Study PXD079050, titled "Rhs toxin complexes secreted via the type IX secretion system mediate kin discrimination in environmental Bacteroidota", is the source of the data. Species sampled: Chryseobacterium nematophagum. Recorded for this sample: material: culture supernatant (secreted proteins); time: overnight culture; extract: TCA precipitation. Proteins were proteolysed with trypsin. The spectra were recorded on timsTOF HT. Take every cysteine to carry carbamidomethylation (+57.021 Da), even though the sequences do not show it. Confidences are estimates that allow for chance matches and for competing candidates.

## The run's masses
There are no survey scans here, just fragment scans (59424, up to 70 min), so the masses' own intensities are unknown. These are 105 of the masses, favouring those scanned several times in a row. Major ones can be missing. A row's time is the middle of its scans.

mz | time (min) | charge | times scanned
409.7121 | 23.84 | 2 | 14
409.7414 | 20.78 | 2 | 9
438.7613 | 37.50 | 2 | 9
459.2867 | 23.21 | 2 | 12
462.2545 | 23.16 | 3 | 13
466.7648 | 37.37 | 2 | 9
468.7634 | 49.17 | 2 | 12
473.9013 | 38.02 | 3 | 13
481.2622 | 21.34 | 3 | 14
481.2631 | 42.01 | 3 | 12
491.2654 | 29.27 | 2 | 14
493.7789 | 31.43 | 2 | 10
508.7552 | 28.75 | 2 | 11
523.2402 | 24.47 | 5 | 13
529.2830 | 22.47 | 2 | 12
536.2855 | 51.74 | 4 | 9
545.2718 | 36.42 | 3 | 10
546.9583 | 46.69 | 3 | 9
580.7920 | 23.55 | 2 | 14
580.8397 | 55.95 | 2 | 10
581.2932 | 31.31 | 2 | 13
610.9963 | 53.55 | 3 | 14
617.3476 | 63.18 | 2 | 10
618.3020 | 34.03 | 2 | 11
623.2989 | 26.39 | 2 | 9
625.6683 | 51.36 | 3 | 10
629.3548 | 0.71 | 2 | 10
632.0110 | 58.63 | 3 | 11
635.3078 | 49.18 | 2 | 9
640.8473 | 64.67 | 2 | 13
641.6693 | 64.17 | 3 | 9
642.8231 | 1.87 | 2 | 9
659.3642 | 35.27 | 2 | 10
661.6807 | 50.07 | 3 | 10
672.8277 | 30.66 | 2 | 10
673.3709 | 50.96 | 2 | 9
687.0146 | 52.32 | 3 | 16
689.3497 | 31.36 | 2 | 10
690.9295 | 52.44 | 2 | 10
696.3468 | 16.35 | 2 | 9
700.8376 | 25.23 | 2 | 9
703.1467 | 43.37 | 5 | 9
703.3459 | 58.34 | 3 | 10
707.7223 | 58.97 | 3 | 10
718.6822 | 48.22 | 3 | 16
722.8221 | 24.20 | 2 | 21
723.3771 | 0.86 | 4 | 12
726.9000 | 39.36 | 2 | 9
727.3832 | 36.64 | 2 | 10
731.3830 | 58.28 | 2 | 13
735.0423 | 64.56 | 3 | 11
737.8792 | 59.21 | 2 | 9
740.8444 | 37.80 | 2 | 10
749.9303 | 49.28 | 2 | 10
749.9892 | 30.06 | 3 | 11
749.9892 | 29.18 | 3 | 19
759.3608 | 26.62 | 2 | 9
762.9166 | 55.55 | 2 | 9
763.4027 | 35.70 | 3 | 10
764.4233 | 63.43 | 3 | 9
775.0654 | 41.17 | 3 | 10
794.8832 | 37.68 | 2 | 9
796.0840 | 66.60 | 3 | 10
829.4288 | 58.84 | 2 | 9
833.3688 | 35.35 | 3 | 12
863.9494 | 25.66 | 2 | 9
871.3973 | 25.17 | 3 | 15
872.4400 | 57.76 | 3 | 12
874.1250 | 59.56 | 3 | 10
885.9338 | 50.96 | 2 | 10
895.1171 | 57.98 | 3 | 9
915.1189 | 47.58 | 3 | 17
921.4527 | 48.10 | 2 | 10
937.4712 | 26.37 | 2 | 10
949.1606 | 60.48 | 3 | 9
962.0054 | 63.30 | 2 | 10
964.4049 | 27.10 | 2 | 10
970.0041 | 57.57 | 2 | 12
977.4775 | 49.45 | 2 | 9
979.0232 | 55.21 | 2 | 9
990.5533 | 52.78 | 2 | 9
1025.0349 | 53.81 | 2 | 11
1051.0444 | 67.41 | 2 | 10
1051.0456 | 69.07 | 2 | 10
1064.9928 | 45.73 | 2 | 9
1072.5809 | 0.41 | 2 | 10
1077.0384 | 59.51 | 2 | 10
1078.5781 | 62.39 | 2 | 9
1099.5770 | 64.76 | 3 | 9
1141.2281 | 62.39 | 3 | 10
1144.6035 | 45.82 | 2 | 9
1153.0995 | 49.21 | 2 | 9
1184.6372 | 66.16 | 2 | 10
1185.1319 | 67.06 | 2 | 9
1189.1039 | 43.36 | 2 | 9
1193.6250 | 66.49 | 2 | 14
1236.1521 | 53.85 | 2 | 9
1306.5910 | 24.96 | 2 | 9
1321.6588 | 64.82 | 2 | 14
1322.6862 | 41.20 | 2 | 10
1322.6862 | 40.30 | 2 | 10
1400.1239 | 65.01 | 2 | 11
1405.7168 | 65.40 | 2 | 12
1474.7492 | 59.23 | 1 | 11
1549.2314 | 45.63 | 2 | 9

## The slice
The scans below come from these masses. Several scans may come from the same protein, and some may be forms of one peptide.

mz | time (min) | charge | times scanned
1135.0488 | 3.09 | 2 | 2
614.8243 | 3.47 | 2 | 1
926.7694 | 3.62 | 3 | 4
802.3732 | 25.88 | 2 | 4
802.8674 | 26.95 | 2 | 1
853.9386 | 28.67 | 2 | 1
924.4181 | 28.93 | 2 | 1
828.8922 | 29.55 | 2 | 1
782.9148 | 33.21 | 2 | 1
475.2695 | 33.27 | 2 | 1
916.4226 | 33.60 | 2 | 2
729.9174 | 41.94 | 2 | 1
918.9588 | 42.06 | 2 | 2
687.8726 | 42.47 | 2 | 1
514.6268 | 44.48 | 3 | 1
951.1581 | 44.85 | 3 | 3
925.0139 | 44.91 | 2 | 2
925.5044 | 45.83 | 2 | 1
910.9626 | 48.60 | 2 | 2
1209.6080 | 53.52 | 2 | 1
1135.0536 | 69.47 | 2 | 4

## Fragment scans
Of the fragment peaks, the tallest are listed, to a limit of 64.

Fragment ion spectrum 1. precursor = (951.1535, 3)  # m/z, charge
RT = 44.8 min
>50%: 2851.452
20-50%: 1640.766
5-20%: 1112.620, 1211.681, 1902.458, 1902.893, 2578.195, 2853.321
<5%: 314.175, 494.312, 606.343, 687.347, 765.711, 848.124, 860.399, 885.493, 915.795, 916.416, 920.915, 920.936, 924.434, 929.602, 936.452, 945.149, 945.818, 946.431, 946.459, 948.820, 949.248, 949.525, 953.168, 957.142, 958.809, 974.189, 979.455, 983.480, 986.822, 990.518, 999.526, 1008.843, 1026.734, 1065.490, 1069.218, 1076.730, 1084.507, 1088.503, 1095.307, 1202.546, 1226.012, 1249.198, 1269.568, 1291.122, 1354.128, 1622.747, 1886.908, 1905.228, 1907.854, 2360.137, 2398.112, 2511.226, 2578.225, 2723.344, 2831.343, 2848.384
Identified fragments:
494.312  y4+
1640.766  y15+
1886.908  y17+ +FV
2398.112  y21+
2511.226  y22+ +I
2723.344  y24+ +LV
1112.620  b9+
1211.681  b10+ +V
606.343  b10++
1065.490  y10-H2O+
1622.747  y15-H2O+
945.149  p-H2O+++
2851.452  p+
Match: KLVIYANYFVPQGQFTDDSGNPHIK
Reliability: high, 90%
Competing matches: none close

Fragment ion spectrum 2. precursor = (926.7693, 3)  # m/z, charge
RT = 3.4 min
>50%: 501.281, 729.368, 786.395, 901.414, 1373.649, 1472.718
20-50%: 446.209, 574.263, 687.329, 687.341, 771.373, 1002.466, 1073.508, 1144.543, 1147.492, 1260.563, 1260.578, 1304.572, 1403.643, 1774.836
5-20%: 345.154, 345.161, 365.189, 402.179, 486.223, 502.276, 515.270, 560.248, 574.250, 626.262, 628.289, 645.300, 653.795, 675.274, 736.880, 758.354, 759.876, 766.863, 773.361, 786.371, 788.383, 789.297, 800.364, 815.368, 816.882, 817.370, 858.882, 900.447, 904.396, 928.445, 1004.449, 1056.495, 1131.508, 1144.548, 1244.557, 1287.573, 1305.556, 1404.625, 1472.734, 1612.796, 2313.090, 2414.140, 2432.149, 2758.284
Identified fragments: -
Match: none found
Seems to contain ions of: NMVTGAAQMDGAILVCAATDGPMPQTR (3+), giving b3+ 345.161, b4+ 446.209, y4+ 501.281, b6+ 574.263, b7+ 645.300, y6+ 729.368, b8+ 773.361, y7+ 786.395, y8+ 901.414, b9+ 904.396, y9+ 1002.466, y10+ 1073.508, y11+ 1144.543, b12+ 1147.492, b13+ 1260.578, y12+ 1304.572, b14+ 1373.649, y13+ 1403.643, b15+ 1472.718, b18+ 1774.836, y24+ 2432.149

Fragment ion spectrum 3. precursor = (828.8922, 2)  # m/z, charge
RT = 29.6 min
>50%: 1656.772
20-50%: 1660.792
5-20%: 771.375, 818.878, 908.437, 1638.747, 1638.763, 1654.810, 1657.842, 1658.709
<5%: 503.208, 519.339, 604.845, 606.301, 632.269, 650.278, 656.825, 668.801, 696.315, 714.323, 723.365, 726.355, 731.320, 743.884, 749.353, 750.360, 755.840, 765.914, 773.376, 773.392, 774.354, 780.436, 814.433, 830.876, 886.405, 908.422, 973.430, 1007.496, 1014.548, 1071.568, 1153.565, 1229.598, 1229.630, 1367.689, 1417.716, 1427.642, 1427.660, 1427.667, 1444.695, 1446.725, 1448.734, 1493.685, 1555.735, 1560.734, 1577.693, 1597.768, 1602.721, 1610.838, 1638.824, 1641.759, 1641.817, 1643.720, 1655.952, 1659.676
Identified fragments:
771.375  y7+
908.422  y8+ +H
1007.496  y9+ +V
606.301  y11++ +GF
656.825  y12++ +T
1427.660  y13+ +D
714.323  y13++
1555.735  y14+ +Q
503.208  b5+
650.278  b6+ +F
749.353  b7+ +V
886.405  b8+ +H
973.430  b9+ +S
755.840  b14++
632.269  b6-H2O+
1656.772  p+
Match: TQDTGFVHSSYGMVK
Reliability: high, 90%
Competing matches: none close

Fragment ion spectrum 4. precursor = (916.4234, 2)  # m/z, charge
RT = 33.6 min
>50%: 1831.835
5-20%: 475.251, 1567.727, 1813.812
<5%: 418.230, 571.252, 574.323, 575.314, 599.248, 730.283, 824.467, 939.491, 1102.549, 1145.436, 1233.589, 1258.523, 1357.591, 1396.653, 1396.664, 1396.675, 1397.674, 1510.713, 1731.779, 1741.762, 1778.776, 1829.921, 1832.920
Identified fragments:
418.230  y4+
475.251  y5+ +G
574.323  y6+ +V
824.467  y8+ +HI
939.491  y9+ +D
1102.549  y10+ +Y
1233.589  y11+ +M
1396.653  y12+ +Y
1510.713  y13+ +N
1567.727  y14+ +G
599.248  b5+
730.283  b6+ +M
1145.436  b9+ +YDH
1258.523  b10+ +I
1357.591  b11+ +V
571.252  a5+
1831.835  p+
Match: TYGNYMYDHIVGPSSK
Reliability: very high, 99%
Competing matches: none close

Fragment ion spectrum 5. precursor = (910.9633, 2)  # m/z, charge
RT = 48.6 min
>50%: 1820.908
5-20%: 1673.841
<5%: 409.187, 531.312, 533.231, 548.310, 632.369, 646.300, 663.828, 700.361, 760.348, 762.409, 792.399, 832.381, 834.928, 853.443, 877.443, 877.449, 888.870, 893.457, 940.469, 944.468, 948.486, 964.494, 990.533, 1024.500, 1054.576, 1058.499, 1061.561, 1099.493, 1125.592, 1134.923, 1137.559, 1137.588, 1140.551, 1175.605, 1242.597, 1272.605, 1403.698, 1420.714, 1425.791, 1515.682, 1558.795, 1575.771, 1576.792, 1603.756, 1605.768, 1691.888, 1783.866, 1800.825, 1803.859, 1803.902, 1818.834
Identified fragments:
531.312  y5+
632.369  y6+ +T
877.443  y8+ +NM
990.533  y9+ +L
1061.561  y10+ +A
1175.605  y11+ +N
1576.792  y14+ +QCI
1673.841  y15+ +P
646.300  b5+
760.348  b6+ +N
944.468  b8+ +AL
1058.499  b9+ +N
1603.756  b14+
1558.795  y14-H2O+
1272.605  b11-H2O+
1575.771  a14+
1820.908  p+
Match: FPQCINALNMTALEAK
Reliability: very high, 99%
Competing matches: none close

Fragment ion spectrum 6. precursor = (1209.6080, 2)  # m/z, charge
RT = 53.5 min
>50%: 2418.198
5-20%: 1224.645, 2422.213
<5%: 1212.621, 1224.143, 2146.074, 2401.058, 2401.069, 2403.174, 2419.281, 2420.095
Identified fragments:
2146.074  y20+
2418.198  p+
Match: NASPHIAEGNGVGTMLMLSSYIR
Reliability: low, 60%
Competing matches: none close

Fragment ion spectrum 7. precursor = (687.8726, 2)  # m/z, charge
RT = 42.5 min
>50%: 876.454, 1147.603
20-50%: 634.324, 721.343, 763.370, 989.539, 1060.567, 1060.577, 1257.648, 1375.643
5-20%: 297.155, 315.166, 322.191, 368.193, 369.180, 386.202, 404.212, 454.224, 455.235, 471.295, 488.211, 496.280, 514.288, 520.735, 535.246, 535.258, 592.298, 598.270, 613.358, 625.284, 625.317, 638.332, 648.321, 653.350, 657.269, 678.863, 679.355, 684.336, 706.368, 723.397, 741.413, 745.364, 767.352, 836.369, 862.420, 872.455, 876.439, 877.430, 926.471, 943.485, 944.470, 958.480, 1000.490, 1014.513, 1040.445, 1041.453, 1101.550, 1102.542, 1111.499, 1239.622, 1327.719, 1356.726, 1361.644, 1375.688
Identified fragments:
404.212  y3+ +QEK
535.258  y4+ +M
634.324  y5+ +V
763.370  y6+ +E
876.454  y7+ +L
989.539  y8+ +L
1060.567  y9+ +A
1147.603  y10+ +S
638.332  y11++ +Q
315.166  b3+ +VQS
386.202  b4+ +A
741.413  b7+ +LLE
745.364  y6-H2O+
1257.648  y11-H2O+
297.155  b3-H2O+
368.193  b4-H2O+
369.180  b4-NH3+
723.397  b7-H2O+
678.863  p-H2O++
679.355  p-NH3++
Match: VQSALLEVMQEK
Reliability: very high, 99%
Competing matches: none close

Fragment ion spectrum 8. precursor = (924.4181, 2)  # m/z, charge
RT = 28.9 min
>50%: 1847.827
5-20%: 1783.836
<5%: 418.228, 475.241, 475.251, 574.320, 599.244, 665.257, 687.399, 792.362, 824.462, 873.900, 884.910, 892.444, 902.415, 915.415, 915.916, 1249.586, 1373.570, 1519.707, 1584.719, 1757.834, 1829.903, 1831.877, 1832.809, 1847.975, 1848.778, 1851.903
Relative to scan 4, the neutral mass is about 15.99 Da heavier. Recurring here: that scan's b5+, y4+, y5+, y6+ and y8+. Moved by the same mass: scan 4's b11+ to 1373.570, y11+ to 1249.586.
Identified fragments:
418.228  y4+
475.251  y5+ +G
574.320  y6+ +V
687.399  y7+ +I
824.462  y8+ +H
1249.586  y11+ +M[Oxidation]YD
792.362  y14++ +GNY
873.900  y15++ +Y
599.244  b5+
1373.570  b11+
1519.707  y14-CH4SO+
915.415  p-H2O++
915.916  p-NH3++
1847.827  p+
Match: TYGNYM[Oxidation]YDHIVGPSSK
Reliability: high, 90%
Competing matches: none close

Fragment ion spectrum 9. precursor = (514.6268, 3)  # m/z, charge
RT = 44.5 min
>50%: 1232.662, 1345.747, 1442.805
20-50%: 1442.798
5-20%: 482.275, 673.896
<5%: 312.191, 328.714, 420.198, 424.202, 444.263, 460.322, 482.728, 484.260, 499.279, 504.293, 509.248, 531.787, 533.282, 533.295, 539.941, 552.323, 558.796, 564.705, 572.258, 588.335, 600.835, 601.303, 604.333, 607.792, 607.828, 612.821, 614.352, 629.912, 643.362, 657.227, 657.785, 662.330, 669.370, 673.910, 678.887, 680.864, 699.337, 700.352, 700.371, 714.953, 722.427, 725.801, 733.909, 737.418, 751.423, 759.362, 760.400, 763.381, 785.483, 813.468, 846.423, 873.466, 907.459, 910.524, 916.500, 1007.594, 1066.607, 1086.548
Identified fragments:
533.295  y5+
662.330  y6+ +E
531.787  y9++ +RFP
588.335  y10++ +I
1232.662  y11+ +G
1345.747  y12+ +I
1442.798  y13+ +P
607.828  y11-H2O++
Match: VPIGIRFPELASDK
Reliability: very high, 98%
Competing matches: none close

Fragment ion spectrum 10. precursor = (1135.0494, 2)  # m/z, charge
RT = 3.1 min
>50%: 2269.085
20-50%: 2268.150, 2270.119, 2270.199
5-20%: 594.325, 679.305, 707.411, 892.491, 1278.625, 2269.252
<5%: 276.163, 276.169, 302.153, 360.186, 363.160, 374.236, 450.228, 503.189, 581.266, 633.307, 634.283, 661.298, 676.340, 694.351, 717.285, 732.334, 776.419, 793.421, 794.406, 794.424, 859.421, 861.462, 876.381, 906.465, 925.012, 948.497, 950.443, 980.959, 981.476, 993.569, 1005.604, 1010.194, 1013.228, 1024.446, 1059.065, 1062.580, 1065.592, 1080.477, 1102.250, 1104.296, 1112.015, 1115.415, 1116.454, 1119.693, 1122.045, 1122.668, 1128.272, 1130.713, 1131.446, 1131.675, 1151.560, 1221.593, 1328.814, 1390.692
Identified fragments:
276.169  y2+ +TR
861.462  y7+
948.497  y8+ +S
1390.692  y12+
302.153  b3+ +MGL
679.305  b6+ +TFE
950.443  b9+ +AEA
661.298  b6-H2O+
732.334  b7-H2O+
2269.085  p+
Match: MGLTFEAEAEEISTEEIITR
Reliability: high, 90%
Competing matches: none close
Probable second peptide in the scan: AFGFSAIVVVGNEDGVIGYGLGK (2+), giving y4+ 374.236, b6+ 581.266, y6+ 594.325, b7+ 694.351, y7+ 707.411, b8+ 793.421, b9+ 892.491, y13+ 1278.625

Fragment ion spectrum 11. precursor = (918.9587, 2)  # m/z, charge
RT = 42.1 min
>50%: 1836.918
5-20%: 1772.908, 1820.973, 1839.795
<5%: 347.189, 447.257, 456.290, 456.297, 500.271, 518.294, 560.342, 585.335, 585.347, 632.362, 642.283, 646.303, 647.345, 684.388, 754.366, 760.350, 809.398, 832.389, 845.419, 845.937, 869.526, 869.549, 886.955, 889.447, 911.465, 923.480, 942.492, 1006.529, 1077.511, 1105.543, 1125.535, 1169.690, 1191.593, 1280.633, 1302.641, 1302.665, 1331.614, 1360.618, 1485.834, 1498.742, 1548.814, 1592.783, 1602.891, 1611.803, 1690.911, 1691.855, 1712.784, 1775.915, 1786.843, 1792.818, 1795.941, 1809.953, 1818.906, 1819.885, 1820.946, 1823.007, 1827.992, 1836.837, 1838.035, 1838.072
Against scan 5, this peptide measures about 15.99 Da heavier. The peaks in common include scan 5's b5+, b6+ and y6+. Shifted by that mass: scan 5's y9+ to 1006.529, y11+ to 1191.593, y14+ to 1592.783.
Identified fragments:
347.189  y3+ +EAK
632.362  y6+ +TAL
1006.529  y9+ +LNM[Oxidation]
1191.593  y11+ +NA
1592.783  y14+ +QCI
845.419  y15++ +P
646.303  b5+
760.350  b6+ +N
1360.618  b12-NH3+
886.955  p-CH4SO++
Match: FPQCINALNM[Oxidation]TALEAK
Reliability: high, 90%
Competing matches: none close

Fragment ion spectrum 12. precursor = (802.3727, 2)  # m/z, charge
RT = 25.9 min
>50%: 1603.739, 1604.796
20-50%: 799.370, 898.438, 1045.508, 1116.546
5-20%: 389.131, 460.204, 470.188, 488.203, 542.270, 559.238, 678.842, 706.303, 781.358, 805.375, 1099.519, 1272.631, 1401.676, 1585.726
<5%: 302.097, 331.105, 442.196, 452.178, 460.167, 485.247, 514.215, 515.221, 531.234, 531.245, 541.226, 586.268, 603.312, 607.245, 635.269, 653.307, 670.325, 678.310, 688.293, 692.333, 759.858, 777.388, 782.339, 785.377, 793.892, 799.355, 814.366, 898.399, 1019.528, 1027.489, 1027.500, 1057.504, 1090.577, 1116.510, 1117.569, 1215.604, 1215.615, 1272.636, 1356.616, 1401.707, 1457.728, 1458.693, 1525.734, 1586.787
Identified fragments:
485.247  y4+
542.270  y5+ +G
670.325  y6+ +Q
799.370  y7+ +E
898.438  y8+ +V
1045.508  y9+ +F
1116.546  y10+ +A
1215.615  y11+ +V
1272.631  y12+ +G
1401.676  y13+ +E
389.131  b4+
488.203  b5+ +V
559.238  b6+ +A
706.303  b7+ +F
805.375  b8+ +V
653.307  y6-NH3+
781.358  y7-H2O+
782.339  y7-NH3+
1027.500  y9-H2O+
1099.519  y10-NH3+
692.333  y13-H2O++
470.188  b5-H2O+
541.226  b6-H2O+
688.293  b7-H2O+
460.204  a5+
531.245  a6+
678.310  a7+
1603.739  p+
302.097  int. DEG
Match: SDEGVAFVEQGSNHK
Reliability: very high, 99%
Competing matches: none close

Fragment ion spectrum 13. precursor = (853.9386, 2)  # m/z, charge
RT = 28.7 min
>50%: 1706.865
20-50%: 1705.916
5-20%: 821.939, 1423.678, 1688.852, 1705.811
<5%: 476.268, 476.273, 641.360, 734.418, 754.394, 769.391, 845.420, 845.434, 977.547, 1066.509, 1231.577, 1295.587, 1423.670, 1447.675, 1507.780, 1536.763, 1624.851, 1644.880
Identified fragments:
476.273  y4+
1066.509  y9+
1295.587  y11+ +ND
1423.670  y12+ +K
1536.763  y13+ +I
641.360  b6+
1231.577  b11+
1447.675  b13+ +TD
821.939  p-CH4SO++
845.420  p-NH3++
1706.865  p+
Match: GLIKNDNTM[Oxidation]EVTDLK
Reliability: high, 90%
Competing matches: none close

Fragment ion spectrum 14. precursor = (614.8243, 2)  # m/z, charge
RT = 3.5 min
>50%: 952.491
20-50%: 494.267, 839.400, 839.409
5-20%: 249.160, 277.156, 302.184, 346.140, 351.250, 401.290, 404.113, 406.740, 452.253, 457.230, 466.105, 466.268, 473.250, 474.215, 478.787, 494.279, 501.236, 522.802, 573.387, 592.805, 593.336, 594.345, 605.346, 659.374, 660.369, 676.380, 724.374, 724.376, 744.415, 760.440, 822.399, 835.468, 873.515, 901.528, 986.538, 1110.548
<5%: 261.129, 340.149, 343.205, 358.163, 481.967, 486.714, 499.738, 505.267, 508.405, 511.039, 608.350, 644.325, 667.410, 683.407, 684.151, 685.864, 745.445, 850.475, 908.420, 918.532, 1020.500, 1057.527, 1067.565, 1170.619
Identified fragments:
494.267  y4+
593.336  y5+ +V
724.376  y6+ +M
839.409  y7+ +D
952.491  y8+ +L
277.156  b2+ +YI
505.267  b4+ +LD
249.160  a2+
346.140  int. DMV
Match: YILDMVFATR
Reliability: very high, 99%
Competing matches: none close

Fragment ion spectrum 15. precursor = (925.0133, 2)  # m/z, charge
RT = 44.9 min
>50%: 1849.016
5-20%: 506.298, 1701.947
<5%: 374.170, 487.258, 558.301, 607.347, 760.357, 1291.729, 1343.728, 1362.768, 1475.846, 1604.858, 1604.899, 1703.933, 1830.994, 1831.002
Identified fragments:
506.298  y4+
607.347  y5+ +T
1291.729  y11+
1362.768  y12+ +A
1475.846  y13+ +L
1604.899  y14+ +E
1701.947  y15+ +P
374.170  b3+ +FPE
487.258  b4+ +L
558.301  b5+ +A
760.357  b7+ +SD
1343.728  b12+
1849.016  p+
Match: FPELASDKQLLTPYVK
Reliability: very high, 99%
Competing matches: none close

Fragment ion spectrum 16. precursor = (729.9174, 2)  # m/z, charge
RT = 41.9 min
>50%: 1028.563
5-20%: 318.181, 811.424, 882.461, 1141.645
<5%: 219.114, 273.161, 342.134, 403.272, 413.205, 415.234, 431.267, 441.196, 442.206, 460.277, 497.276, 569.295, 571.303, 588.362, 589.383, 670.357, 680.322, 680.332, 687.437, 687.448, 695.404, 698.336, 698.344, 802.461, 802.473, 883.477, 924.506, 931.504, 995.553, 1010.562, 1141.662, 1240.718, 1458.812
Identified fragments:
460.277  y4+
588.362  y5+ +K
687.437  y6+ +V
802.461  y7+ +D
931.504  y8+ +E
1028.563  y9+ +P
1141.645  y10+ +I
1240.718  y11+ +V
219.114  b2+ +AF
318.181  b3+ +V
431.267  b4+ +I
1010.562  y9-H2O+
403.272  a4+
1458.812  p+
441.196  int. PEDV
569.295  int. PEDVK
698.336  int. PEDVKE
Match: AFVIPEDVKELAK
Reliability: very high, 99%
Competing matches: none close

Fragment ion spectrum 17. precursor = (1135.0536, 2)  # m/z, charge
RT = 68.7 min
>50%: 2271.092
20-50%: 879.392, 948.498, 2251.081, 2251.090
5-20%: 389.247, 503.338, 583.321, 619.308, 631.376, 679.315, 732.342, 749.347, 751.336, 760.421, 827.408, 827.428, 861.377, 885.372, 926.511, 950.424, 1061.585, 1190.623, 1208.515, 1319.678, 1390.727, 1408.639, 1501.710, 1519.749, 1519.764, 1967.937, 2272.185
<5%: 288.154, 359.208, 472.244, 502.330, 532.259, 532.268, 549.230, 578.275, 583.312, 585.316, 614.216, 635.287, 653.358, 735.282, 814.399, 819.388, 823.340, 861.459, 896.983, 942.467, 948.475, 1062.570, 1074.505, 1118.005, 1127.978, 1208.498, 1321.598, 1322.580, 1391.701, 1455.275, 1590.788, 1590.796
Same precursor as scan 10, but 66 min later. The peaks in common include scan 10's b6+, b9+, y7+ and y8+.
Identified fragments:
389.247  y3+ +ITR
502.330  y4+ +I
631.376  y5+ +E
760.421  y6+ +E
861.459  y7+ +T
948.498  y8+ +S
1061.585  y9+ +I
1190.623  y10+ +E
1319.678  y11+ +E
1390.727  y12+ +A
1519.749  y13+ +E
1590.788  y14+ +A
1967.937  y17+ +TFE
679.315  b6+
879.392  b8+ +AE
950.424  b9+ +A
1208.515  b11+ +EE
1321.598  b12+ +I
1408.639  b13+ +S
1501.710  y13-H2O+
532.259  b5-H2O+
732.342  b7-H2O+
861.377  b8-H2O+
Match: MGLTFEAEAEEISTEEIITR
Reliability: very high, 99%
Competing matches: none close

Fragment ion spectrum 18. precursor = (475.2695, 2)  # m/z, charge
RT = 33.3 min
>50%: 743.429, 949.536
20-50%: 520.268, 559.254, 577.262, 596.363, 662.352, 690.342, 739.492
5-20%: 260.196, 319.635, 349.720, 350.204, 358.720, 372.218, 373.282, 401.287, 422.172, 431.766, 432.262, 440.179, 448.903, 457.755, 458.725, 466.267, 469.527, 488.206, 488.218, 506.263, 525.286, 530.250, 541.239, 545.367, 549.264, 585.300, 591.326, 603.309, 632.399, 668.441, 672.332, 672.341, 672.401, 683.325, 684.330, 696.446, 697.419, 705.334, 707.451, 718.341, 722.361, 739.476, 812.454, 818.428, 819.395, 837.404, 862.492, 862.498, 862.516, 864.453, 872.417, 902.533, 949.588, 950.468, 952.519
Identified fragments:
260.196  y2+ +LK
373.282  y3+ +I
545.367  y5+ +TA
632.399  y6+ +S
862.498  y8+ +FT[Dehydrated]
577.262  b6+
690.342  b7+ +I
697.419  y7-H2O+
488.218  b5-H2O+
559.254  b6-H2O+
672.332  b7-H2O+
549.264  a6+
662.352  a7+
466.267  p-H2O++
949.536  p+
Match: SFT[Dehydrated]STAILK
Reliability: moderate, 80%
Competing matches: S[Dehydrated]FTSTAILK (very low, 5%)
These differ only in where the modification sits.

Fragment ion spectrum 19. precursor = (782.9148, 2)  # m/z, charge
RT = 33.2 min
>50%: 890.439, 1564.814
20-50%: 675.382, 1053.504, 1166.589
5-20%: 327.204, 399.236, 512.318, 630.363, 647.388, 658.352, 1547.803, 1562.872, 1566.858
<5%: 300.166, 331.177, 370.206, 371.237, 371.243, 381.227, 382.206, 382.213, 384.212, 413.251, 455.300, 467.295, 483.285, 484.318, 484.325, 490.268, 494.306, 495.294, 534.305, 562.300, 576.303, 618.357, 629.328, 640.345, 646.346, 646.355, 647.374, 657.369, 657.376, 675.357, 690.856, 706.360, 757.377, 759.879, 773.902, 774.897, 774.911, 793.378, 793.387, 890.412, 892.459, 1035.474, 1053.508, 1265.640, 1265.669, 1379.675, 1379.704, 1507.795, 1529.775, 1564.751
Identified fragments:
706.360  y6+
793.387  y7+ +S
890.439  y8+ +P
1053.504  y9+ +Y
1166.589  y10+ +L
1265.669  y11+ +V
1379.704  y12+ +N
1507.795  y13+ +K
300.166  b3+ +GKN
399.236  b4+ +V
512.318  b5+ +L
675.382  b6+ +Y
381.227  b4-H2O+
382.206  b4-NH3+
494.306  b5-H2O+
495.294  b5-NH3+
657.369  b6-H2O+
658.352  b6-NH3+
371.243  a4+
484.325  a5+
647.388  a6+
773.902  p-H2O++
1564.814  p+
327.204  int. NVL
455.300  int. KNVL
490.268  int. NVLY
Match: GKNVLYPSSAELMR
Reliability: very high, 99%
Competing matches: none close

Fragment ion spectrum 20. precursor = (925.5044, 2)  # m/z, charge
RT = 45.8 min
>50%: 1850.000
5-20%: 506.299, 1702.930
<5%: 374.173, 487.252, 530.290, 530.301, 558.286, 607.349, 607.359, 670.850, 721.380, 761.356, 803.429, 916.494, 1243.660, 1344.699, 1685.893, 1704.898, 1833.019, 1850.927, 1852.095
Compared with scan 15, the neutral mass is about 0.98 Da heavier. The peaks in common include scan 15's b3+, b4+, y4+ and y5+. Moved by the same mass: that scan's b12+ to 1344.699, y15+ to 1702.930.
Identified fragments:
506.299  y4+
607.349  y5+ +T
803.429  y14++
1702.930  y15+ +P
374.173  b3+ +FPE
487.252  b4+ +L
558.286  b5+ +A
1243.660  b11+
1344.699  b12+ +T
721.380  b13++ +P
1685.893  b15-H2O+
530.301  a5+
916.494  p-H2O++
1850.000  p+
Match: FPELASDKQ[Deamidated]LLTPYVK
Reliability: high, 90%
Competing matches: none close

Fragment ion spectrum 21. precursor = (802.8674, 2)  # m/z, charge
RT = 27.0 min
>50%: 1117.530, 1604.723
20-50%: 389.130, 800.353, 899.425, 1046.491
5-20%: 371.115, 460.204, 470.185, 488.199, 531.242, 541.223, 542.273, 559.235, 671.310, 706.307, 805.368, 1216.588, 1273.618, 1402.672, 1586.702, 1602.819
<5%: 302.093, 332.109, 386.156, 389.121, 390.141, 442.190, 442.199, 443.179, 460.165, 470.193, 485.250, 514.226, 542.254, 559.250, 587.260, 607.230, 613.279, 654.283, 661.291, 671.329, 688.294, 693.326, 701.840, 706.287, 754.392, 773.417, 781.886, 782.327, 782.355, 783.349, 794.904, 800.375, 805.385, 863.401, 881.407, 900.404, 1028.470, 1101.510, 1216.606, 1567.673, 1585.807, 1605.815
Relative to scan 12, this peptide measures about 0.99 Da heavier. Recurring here: that scan's b4+, b5+, b6+, b7+, b8+, y4+ and y5+. Shifted by that mass: scan 12's y6+ to 671.310, y7+ to 800.353, y8+ to 899.425, y9+ to 1046.491, y10+ to 1117.530.
Identified fragments:
485.250  y4+
542.273  y5+ +G
671.310  y6+ +Q[Deamidated]
800.353  y7+ +E
899.425  y8+ +V
1046.491  y9+ +F
1117.530  y10+ +A
1216.588  y11+ +V
1273.618  y12+ +G
1402.672  y13+ +E
701.840  y13++
332.109  b3+ +SDE
389.130  b4+ +G
488.199  b5+ +V
559.235  b6+ +A
706.307  b7+ +F
805.368  b8+ +V
654.283  y6-NH3+
782.355  y7-H2O+
881.407  y8-H2O+
1028.470  y9-H2O+
693.326  y13-NH3++
371.115  b4-H2O+
470.185  b5-H2O+
541.223  b6-H2O+
688.294  b7-H2O+
460.204  a5+
531.242  a6+
1604.723  p+
Match: SDEGVAFVEQ[Deamidated]GSNHK
Reliability: very high, 98%
Competing matches: none close

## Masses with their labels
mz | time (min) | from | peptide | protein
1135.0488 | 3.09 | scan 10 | MGLTFEAEAEEISTEEIITR | MoxR family ATPase (A0A3M7L9R4)
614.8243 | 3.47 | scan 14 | YILDMVFATR | MoxR family ATPase (A0A3M7L9R4)
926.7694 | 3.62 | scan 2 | unknown | -
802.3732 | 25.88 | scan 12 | SDEGVAFVEQGSNHK | DUF4843 domain-containing protein (A0A3M7LHJ0)
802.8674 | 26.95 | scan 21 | SDEGVAFVEQ[Deamidated]GSNHK | DUF4843 domain-containing protein (A0A3M7LHJ0)
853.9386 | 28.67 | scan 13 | GLIKNDNTM[Oxidation]EVTDLK | Class A beta-lactamase-related serine hydrolase (A0A3M7LGF2)
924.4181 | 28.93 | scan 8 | TYGNYM[Oxidation]YDHIVGPSSK | Class A beta-lactamase-related serine hydrolase (A0A3M7LGF2)
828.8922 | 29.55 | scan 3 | TQDTGFVHSSYGMVK | DUF4843 domain-containing protein (A0A3M7LHJ0)
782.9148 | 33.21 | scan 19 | GKNVLYPSSAELMR | Class A beta-lactamase-related serine hydrolase (A0A3M7LGF2)
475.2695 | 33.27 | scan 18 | SFT[Dehydrated]STAILK (site uncertain) | Class A beta-lactamase-related serine hydrolase (A0A3M7LGF2)
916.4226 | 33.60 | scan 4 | TYGNYMYDHIVGPSSK | Class A beta-lactamase-related serine hydrolase (A0A3M7LGF2)
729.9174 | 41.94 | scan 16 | AFVIPEDVKELAK | MoxR family ATPase (A0A3M7L9R4)
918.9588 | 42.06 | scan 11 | FPQCINALNM[Oxidation]TALEAK | Class A beta-lactamase-related serine hydrolase (A0A3M7LGF2)
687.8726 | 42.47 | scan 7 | VQSALLEVMQEK | MoxR family ATPase (A0A3M7L9R4)
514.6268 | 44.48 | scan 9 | VPIGIRFPELASDK | Class A beta-lactamase-related serine hydrolase (A0A3M7LGF2)
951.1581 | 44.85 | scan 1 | KLVIYANYFVPQGQFTDDSGNPHIK | DUF4843 domain-containing protein (A0A3M7LHJ0)
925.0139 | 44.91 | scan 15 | FPELASDKQLLTPYVK | Class A beta-lactamase-related serine hydrolase (A0A3M7LGF2)
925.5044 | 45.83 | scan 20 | FPELASDKQ[Deamidated]LLTPYVK | Class A beta-lactamase-related serine hydrolase (A0A3M7LGF2)
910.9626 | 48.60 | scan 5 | FPQCINALNMTALEAK | Class A beta-lactamase-related serine hydrolase (A0A3M7LGF2)
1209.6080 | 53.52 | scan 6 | NASPHIAEGNGVGTMLMLSSYIR (uncertain) | Class A beta-lactamase-related serine hydrolase (A0A3M7LGF2), if the peptide is right
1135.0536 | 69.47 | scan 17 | MGLTFEAEAEEISTEEIITR | MoxR family ATPase (A0A3M7L9R4)

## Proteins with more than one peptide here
- Scans 1, 3, 12 and 21: 3 peptides of DUF4843 domain-containing protein (D1632_03605, A0A3M7LHJ0). These scans cover residues 37-51, 211-225 and 244-268 of its 274 residues.
- Scans 4, 5, 8, 9, 11, 13, 15, 18, 19 and 20: 7 peptides of Class A beta-lactamase-related serine hydrolase (D1632_04135, A0A3M7LGF2). These scans cover residues 90-98, 229-281, 309-322 and 387-402 of its 407 residues. Scan 6 may belong here too.
- Scans 7, 10, 14, 16 and 17: 4 peptides of MoxR family ATPase (D1632_07635, A0A3M7L9R4). These scans cover residues 131-142, 239-248, 288-300 and 307-326 of its 334 residues.